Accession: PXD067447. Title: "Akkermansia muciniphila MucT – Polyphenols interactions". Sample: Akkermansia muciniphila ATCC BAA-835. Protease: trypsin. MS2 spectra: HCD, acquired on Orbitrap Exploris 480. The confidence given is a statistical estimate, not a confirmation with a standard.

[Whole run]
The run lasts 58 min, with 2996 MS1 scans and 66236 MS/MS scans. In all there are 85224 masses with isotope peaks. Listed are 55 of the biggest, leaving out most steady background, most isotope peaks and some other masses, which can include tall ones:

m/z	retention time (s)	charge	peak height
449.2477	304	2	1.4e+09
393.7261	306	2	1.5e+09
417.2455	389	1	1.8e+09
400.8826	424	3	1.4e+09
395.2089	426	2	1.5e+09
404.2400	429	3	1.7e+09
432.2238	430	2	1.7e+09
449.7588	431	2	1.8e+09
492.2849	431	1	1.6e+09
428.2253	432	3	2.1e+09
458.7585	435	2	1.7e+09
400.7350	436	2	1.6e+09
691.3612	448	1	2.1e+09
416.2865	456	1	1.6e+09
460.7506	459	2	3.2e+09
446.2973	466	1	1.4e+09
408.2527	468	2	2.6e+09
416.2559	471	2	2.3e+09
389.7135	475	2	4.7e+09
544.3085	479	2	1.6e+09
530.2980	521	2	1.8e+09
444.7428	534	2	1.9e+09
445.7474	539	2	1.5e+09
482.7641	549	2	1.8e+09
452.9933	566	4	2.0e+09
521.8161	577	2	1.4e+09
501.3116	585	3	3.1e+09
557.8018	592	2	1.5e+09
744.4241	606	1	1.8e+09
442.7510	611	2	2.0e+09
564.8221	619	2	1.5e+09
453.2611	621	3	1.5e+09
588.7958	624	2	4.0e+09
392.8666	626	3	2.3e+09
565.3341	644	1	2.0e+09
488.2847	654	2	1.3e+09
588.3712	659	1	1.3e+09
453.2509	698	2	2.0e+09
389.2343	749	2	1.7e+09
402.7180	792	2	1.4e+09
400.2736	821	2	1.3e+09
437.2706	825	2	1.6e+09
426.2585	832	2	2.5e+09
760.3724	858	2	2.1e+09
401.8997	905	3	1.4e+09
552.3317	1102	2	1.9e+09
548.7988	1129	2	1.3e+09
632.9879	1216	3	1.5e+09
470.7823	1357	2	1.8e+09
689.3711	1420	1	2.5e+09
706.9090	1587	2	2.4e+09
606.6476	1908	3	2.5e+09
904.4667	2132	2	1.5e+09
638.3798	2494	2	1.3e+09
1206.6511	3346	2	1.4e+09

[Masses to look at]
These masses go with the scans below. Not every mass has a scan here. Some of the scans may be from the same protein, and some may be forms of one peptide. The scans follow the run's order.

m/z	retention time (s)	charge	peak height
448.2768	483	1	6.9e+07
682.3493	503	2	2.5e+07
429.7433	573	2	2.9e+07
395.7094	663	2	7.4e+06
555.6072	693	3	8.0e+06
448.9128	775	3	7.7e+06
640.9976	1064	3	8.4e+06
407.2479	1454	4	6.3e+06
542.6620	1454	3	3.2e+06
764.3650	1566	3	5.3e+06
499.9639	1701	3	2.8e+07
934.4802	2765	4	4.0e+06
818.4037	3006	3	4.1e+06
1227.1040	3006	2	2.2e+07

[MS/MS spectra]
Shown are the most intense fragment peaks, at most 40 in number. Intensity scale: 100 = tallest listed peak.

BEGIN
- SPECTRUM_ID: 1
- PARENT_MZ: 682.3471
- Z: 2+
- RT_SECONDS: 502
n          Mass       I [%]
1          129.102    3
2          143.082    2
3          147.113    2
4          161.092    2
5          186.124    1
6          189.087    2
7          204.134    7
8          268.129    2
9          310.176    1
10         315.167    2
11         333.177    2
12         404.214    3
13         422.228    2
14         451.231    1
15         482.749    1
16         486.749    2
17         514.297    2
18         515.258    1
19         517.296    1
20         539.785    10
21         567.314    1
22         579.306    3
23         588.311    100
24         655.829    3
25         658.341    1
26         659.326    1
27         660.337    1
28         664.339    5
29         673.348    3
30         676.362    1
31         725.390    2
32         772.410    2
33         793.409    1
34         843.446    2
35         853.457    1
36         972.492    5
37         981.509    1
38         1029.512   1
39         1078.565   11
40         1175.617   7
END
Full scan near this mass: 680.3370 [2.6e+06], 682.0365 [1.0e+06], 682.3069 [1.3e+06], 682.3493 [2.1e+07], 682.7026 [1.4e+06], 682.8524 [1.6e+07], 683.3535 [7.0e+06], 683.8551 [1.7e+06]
What it could be:
  STPPQQHALAEGK: strong, 90%
From: Alpha-2-macroglobulin domain protein (Amuc_1565, B2ULJ9)
Fragment annotation: 129.10 [y1-H2O], 147.11 [y1], 161.09 [a2], 186.12 [y2-H2O], 189.09 [b2], 204.13 [y2], 268.13 [b3-H2O], 315.17 [y3-H2O], 333.18 [y3], 404.21 [y4], 451.23 [internal-PPQQ], 482.75 [y9-NH3(2+)], 517.30 [y5], 539.79 [y10(2+)], 579.31 [y11-H2O(2+)], 588.31 [y11(2+)], 659.33 [internal-PPQQHA], 673.35 [precursor-H2O(2+)], 725.39 [y7], 853.46 [y8], 981.51 [y9], 1078.57 [y10], 1175.62 [y11]

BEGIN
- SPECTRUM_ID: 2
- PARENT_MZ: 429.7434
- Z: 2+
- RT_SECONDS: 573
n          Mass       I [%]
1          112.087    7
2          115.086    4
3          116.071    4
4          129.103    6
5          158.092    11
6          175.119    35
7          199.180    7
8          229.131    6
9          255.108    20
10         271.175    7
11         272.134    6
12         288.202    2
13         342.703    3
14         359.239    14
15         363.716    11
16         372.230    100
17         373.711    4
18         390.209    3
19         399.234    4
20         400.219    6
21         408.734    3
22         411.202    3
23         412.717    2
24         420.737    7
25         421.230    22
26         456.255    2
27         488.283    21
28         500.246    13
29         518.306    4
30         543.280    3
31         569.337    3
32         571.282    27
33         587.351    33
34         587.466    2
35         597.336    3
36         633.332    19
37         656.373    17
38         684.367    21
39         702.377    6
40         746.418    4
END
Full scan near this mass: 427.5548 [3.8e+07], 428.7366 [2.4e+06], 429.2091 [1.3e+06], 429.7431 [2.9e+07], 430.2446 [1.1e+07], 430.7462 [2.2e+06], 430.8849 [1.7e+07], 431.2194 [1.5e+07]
What it could be:
  DRVEALR: very strong, 99%
From: Alpha-2-macroglobulin domain protein (Amuc_1565, B2ULJ9)
Fragment annotation: 112.09 [imm R-NH3], 158.09 [y1-NH3], 175.12 [y1], 255.11 [b2-NH3], 271.18 [y2-NH3], 272.13 [b2], 288.20 [y2], 359.24 [y3], 363.72 [y6-NH3(2+)], 372.23 [y6(2+)], 420.74 [precursor-H2O(2+)], 421.23 [precursor-NH3(2+)], 456.26 [internal-RVEA], 488.28 [y4], 500.25 [b4], 569.34 [y5-H2O], 571.28 [b5], 587.35 [y5], 656.37 [a6], 684.37 [b6]

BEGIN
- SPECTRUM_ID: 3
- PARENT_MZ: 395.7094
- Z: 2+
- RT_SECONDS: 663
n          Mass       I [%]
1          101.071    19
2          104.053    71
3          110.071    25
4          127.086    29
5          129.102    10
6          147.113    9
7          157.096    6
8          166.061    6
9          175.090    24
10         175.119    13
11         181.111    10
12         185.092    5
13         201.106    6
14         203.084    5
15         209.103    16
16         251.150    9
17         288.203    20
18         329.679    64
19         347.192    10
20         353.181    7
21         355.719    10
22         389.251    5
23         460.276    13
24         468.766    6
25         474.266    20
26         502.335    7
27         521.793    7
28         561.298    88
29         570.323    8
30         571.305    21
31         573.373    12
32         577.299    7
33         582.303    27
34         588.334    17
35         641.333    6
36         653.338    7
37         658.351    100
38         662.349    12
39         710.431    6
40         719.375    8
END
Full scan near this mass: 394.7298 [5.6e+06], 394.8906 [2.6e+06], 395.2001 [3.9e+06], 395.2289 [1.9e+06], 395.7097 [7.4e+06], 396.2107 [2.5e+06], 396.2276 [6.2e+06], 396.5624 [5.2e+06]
What it could be:
  AMQLAEK: very strong, 99%
From: Alpha-2-macroglobulin domain protein (Amuc_1565, B2ULJ9)
Fragment annotation: 101.07 [imm Q], 104.05 [imm M], 129.10 [y1-H2O], 147.11 [y1], 175.09 [a2], 203.08 [b2], 347.19 [y3], 460.28 [y4], 570.32 [y5-H2O], 571.31 [y5-NH3], 588.33 [y5], 719.38 [y6]
Probably co-isolated: LHPEHALITR, charge 3, m/z 396.23; its peaks: 175.12 [y1], 251.15 [b2], 389.25 [y3], 502.34 [y4], 573.37 [y5], 710.43 [y6]

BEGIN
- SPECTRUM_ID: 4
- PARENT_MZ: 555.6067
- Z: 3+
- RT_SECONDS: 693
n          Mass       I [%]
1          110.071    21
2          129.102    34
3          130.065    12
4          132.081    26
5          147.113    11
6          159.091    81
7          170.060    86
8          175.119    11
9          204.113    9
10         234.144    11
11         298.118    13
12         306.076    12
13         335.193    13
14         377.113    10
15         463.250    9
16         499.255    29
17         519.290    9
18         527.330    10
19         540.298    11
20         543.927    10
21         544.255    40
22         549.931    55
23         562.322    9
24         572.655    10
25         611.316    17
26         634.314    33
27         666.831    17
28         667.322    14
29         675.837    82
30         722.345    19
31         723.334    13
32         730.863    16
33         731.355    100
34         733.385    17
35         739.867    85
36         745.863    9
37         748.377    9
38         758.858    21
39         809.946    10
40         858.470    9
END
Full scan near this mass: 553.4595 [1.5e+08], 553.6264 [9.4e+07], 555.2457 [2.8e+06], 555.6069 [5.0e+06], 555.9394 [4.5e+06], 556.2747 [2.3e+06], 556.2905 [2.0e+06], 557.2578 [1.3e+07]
What it could be:
  WQEERMDKVQTSK: very strong, 99%
From: Alpha-2-macroglobulin domain protein (Amuc_1565, B2ULJ9)
Fragment annotation: 129.10 [y1-H2O], 147.11 [y1], 159.09 [imm W], 234.14 [y2], 298.12 [b2-NH3], 335.19 [y3], 463.25 [y4], 549.93 [precursor-NH3(3+)], 562.32 [y5], 611.32 [y10(2+)], 666.83 [y11-H2O(2+)], 667.32 [y11-NH3(2+)], 675.84 [y11(2+)], 730.86 [y12-H2O(2+)], 731.36 [y12-NH3(2+)], 739.87 [y12(2+)]
Probably co-isolated: CSDAVDSAVSR, charge 2, m/z 555.25; its peaks: 175.12 [y1], 306.08 [b3], 377.11 [b4], 519.29 [y5], 634.31 [y6], 733.39 [y7]

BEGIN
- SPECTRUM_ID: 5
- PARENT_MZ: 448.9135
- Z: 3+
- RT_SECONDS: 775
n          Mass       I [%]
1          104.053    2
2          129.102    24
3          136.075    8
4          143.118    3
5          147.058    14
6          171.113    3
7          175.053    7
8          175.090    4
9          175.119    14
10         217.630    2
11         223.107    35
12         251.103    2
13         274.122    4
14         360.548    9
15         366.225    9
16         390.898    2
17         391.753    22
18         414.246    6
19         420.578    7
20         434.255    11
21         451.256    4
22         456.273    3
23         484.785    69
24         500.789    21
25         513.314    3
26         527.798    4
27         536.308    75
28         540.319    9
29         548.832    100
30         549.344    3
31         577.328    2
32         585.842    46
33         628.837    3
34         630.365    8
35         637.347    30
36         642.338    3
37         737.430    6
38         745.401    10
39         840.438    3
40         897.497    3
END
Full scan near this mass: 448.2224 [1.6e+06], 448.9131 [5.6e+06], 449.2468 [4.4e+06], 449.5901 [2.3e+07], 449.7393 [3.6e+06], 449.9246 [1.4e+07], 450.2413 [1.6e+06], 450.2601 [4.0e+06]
What it could be:
  ACVAVRPVDMKR: very strong, 99%
From: Alpha-2-macroglobulin domain protein (Amuc_1565, B2ULJ9)
Fragment annotation: 104.05 [imm M], 143.12 [internal-VA-CO], 147.06 [a2], 171.11 [internal-VA], 175.05 [b2], 175.12 [y1], 217.63 [y3(2+)], 274.12 [b3], 390.90 [y10(3+)], 434.26 [y3], 451.26 [y7(2+)], 500.79 [y8(2+)], 527.80 [y9-NH3(2+)], 536.31 [y9(2+)], 577.33 [y10-NH3(2+)], 585.84 [y10(2+)], 628.84 [y11-NH3(2+)], 637.35 [y11(2+)], 745.40 [y6]

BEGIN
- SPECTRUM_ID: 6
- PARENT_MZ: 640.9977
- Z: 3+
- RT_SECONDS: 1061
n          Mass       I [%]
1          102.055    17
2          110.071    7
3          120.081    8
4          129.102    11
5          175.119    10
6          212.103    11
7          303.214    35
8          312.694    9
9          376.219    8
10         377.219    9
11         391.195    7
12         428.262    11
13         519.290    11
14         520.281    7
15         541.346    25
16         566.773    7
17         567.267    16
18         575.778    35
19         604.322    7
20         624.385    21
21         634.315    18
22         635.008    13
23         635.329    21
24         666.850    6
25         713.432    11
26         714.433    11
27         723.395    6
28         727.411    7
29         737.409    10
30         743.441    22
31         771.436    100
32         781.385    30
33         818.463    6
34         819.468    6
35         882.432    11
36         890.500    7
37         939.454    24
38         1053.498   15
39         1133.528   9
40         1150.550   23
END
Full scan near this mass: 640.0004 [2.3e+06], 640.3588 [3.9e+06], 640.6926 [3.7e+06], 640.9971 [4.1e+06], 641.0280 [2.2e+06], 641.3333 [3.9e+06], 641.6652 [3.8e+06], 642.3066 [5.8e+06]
What it could be:
  RIASITEPNGTFDTDKR: very strong, 99%
From: Alpha-2-macroglobulin domain protein (Amuc_1565, B2ULJ9)
Fragment annotation: 102.06 [imm E], 120.08 [imm F], 175.12 [y1], 212.10 [internal-PN], 303.21 [y2], 312.69 [b6-H2O(2+)], 377.22 [b7-H2O(2+)], 391.20 [y6(2+)], 428.26 [b4], 519.29 [y4], 520.28 [b10(2+)], 541.35 [b5], 566.77 [y10-H2O(2+)], 567.27 [y10-NH3(2+)], 575.78 [y10(2+)], 624.39 [b6-H2O], 634.32 [y5], 635.33 [precursor-NH3(3+)], 743.44 [a7], 771.44 [b7], 781.39 [y6], 882.43 [y7], 939.45 [y8], 1053.50 [y9], 1133.53 [y10-NH3], 1150.55 [y10]

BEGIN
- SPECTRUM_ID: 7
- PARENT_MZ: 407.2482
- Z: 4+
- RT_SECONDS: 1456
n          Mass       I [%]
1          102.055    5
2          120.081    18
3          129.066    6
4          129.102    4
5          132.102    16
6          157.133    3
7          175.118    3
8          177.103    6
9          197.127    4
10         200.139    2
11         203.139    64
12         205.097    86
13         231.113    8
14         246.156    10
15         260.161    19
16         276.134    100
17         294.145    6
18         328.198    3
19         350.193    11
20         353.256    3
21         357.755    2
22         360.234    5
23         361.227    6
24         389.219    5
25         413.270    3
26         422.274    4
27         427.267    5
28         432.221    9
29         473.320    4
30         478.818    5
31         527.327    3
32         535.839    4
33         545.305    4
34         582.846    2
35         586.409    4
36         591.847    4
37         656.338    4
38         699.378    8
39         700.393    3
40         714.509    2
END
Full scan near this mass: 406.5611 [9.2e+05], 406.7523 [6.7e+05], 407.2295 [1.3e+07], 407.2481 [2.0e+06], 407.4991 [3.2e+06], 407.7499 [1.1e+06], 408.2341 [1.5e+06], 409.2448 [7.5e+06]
What it could be:
  KQAVENLEKLLGKR: very strong, 99%
From: Alpha-2-macroglobulin domain protein (Amuc_1565, B2ULJ9)
Fragment annotation: 102.06 [imm E], 120.08 [b2-H2O(2+)], 175.12 [y1], 328.20 [b3], 357.76 [y6(2+)], 360.23 [y3], 413.27 [y7-H2O(2+)], 422.27 [y7(2+)], 427.27 [b4], 473.32 [y4], 478.82 [y8(2+)], 527.33 [y9-NH3(2+)], 535.84 [y9(2+)], 586.41 [y5], 591.85 [y10-NH3(2+)], 714.51 [y6]

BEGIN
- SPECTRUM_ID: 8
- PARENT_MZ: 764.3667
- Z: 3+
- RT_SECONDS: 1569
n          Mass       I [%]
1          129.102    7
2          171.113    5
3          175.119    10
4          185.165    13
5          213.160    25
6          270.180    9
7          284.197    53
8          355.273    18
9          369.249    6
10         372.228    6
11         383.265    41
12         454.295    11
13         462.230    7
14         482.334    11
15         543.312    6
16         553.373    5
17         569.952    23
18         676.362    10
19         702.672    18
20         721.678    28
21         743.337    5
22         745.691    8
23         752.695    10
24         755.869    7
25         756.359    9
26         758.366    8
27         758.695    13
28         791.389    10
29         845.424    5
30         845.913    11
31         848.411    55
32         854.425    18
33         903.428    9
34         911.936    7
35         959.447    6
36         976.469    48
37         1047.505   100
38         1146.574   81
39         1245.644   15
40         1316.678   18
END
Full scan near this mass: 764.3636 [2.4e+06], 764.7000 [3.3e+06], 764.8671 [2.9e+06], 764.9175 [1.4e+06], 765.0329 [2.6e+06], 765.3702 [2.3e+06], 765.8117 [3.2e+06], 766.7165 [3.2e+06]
What it could be:
  GAGPWDGEYSGEARDRVEALR: strong, 90%
From: Alpha-2-macroglobulin domain protein (Amuc_1565, B2ULJ9)
Fragment annotation: 175.12 [y1], 372.23 [y6(2+)], 543.31 [y9(2+)], 702.67 [y18(3+)], 721.68 [y19(3+)], 758.37 [precursor-H2O(3+)], 758.70 [precursor-NH3(3+)], 845.42 [y15-H2O(2+)], 845.91 [y15-NH3(2+)], 854.43 [y15(2+)], 903.43 [y16-NH3(2+)], 911.94 [y16(2+)]
Probably co-isolated: VLAVVAQGDTLSEAR, charge 2, m/z 764.92; its peaks: 213.16 [b2], 284.20 [b3], 383.27 [b4], 462.23 [y4], 482.33 [b5], 553.37 [b6], 676.36 [y6], 791.39 [y7], 848.41 [y8], 976.47 [y9], 1047.51 [y10], 1146.57 [y11], 1245.64 [y12], 1316.68 [y13]

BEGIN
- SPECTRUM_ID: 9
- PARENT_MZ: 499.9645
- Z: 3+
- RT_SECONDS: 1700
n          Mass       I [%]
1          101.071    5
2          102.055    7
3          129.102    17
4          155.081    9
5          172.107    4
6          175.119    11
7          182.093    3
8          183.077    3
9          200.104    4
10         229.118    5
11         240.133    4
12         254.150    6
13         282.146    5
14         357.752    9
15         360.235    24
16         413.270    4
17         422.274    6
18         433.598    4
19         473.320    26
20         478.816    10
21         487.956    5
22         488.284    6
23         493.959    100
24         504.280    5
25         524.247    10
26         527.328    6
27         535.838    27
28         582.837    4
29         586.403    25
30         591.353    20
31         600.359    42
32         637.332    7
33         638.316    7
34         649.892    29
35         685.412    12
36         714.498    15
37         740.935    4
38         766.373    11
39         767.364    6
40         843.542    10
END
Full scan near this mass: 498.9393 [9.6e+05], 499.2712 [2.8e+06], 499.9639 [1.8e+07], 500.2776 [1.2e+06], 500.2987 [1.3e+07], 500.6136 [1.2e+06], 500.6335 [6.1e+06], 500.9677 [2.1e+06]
Compared with scan 7, the neutral mass is about 128.09 Da lighter. Recurring here: that scan's y3, y4, y5, y6, y6(2+), y7(2+), y8(2+) and y9(2+). Shifted by that mass: that scan's b3 to 200.10 (b2 here).
What it could be:
  QAVENLEKLLGKR: very strong, 99%
From: Alpha-2-macroglobulin domain protein (Amuc_1565, B2ULJ9)
Fragment annotation: 101.07 [a1], 102.06 [imm E], 172.11 [a2], 175.12 [y1], 182.09 [b2-H2O], 183.08 [b2-NH3], 200.10 [b2], 229.12 [internal-VE], 282.15 [b3-NH3], 357.75 [y6(2+)], 360.24 [y3], 413.27 [y7-H2O(2+)], 422.27 [y7(2+)], 433.60 [y11(3+)], 473.32 [y4], 478.82 [y8(2+)], 493.96 [precursor-H2O(3+)], 504.28 [b9-H2O(2+)], 524.25 [b5-H2O], 527.33 [y9-NH3(2+)], 535.84 [y9(2+)], 586.40 [y5], 591.35 [y10-H2O(2+)], 600.36 [y10(2+)], 637.33 [b6-H2O], 638.32 [b6-NH3], 649.89 [y11(2+)], 685.41 [y12(2+)], 714.50 [y6], 766.37 [b7-H2O], 767.36 [b7-NH3], 843.54 [y7]

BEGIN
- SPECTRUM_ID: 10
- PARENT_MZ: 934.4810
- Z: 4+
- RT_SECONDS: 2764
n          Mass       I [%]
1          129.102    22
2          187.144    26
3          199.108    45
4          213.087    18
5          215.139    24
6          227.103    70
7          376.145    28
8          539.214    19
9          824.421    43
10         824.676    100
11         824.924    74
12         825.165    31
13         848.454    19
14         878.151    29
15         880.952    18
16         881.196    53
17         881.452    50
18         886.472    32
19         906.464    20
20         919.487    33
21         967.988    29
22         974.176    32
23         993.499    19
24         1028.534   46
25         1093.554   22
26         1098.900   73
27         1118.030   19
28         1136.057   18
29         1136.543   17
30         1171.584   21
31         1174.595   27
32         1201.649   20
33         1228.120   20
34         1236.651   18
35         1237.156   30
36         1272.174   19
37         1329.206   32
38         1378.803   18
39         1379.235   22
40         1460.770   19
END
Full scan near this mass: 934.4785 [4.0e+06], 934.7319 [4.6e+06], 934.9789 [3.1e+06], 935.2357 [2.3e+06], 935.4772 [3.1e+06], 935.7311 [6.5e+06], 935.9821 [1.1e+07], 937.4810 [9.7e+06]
What it could be:
  ITPEPDYYVNAANLAADEFLARNQRPAAAQFLGK: weak, 60%
From: Alpha-2-macroglobulin domain protein (Amuc_1565, B2ULJ9), if the peptide is right
Fragment annotation: 129.10 [y1-H2O], 187.14 [a2], 215.14 [b2], 539.21 [internal-PDYY], 848.45 [y24(3+)], 880.95 [y32(4+)], 881.20 [y32(4+) iso1], 881.45 [y32(4+) iso2], 886.47 [y25(3+)], 919.49 [y26(3+)], 1098.90 [y30(3+)], 1236.65 [y23(2+)], 1237.16 [y23(2+) iso1], 1272.17 [y24(2+)], 1329.21 [y25(2+)]

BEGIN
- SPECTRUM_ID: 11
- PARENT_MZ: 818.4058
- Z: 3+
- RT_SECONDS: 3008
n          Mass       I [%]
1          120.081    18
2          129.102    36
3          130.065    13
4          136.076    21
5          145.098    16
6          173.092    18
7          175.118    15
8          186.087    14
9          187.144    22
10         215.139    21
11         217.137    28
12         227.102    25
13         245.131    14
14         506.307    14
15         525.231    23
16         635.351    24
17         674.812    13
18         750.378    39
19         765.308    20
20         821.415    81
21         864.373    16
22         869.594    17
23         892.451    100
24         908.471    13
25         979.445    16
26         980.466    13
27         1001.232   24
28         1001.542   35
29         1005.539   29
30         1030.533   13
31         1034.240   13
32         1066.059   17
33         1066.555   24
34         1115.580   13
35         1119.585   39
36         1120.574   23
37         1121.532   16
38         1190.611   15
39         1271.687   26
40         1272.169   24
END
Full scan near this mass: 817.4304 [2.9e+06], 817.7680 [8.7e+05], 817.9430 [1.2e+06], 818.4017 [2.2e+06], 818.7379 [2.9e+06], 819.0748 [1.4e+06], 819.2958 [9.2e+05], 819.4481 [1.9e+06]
What it could be:
  ITPEPDYYVNAANLAADEFLAR: very strong, 99%
From: Alpha-2-macroglobulin domain protein (Amuc_1565, B2ULJ9)
Fragment annotation: 120.08 [imm F], 136.08 [imm Y], 175.12 [y1], 186.09 [internal-NA], 187.14 [a2], 215.14 [b2], 227.10 [internal-PE], 506.31 [y4], 635.35 [y5], 750.38 [y6], 765.31 [internal-PEPDYY], 821.42 [y7], 892.45 [y8], 979.45 [b8], 1005.54 [y9], 1119.59 [y10], 1190.61 [y11]

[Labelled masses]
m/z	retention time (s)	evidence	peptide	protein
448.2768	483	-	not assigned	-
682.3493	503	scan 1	STPPQQHALAEGK	Alpha-2-macroglobulin domain protein (B2ULJ9)
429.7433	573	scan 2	DRVEALR	Alpha-2-macroglobulin domain protein (B2ULJ9)
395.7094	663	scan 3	AMQLAEK	Alpha-2-macroglobulin domain protein (B2ULJ9)
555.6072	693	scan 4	WQEERMDKVQTSK	Alpha-2-macroglobulin domain protein (B2ULJ9)
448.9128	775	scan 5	ACVAVRPVDMKR	Alpha-2-macroglobulin domain protein (B2ULJ9)
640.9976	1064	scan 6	RIASITEPNGTFDTDKR	Alpha-2-macroglobulin domain protein (B2ULJ9)
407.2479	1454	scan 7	KQAVENLEKLLGKR	Alpha-2-macroglobulin domain protein (B2ULJ9)
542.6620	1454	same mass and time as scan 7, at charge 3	KQAVENLEKLLGKR	Alpha-2-macroglobulin domain protein (B2ULJ9)
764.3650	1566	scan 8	GAGPWDGEYSGEARDRVEALR	Alpha-2-macroglobulin domain protein (B2ULJ9)
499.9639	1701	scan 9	QAVENLEKLLGKR	Alpha-2-macroglobulin domain protein (B2ULJ9)
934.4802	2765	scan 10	ITPEPDYYVNAANLAADEFLARNQRPAAAQFLGK (uncertain)	Alpha-2-macroglobulin domain protein (B2ULJ9), if the peptide is right
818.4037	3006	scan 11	ITPEPDYYVNAANLAADEFLAR	Alpha-2-macroglobulin domain protein (B2ULJ9)
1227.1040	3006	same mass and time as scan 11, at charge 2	ITPEPDYYVNAANLAADEFLAR	Alpha-2-macroglobulin domain protein (B2ULJ9)

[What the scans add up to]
- Scans 1, 2, 3, 4, 5, 6, 7, 8, 9 and 11: 10 peptides of Alpha-2-macroglobulin domain protein (Amuc_1565, B2ULJ9). These scans cover residues 26-38, 48-61, 147-167, 172-178, 370-391, 431-447 and 467-491 of its 2125 residues. Scan 10 may belong here too.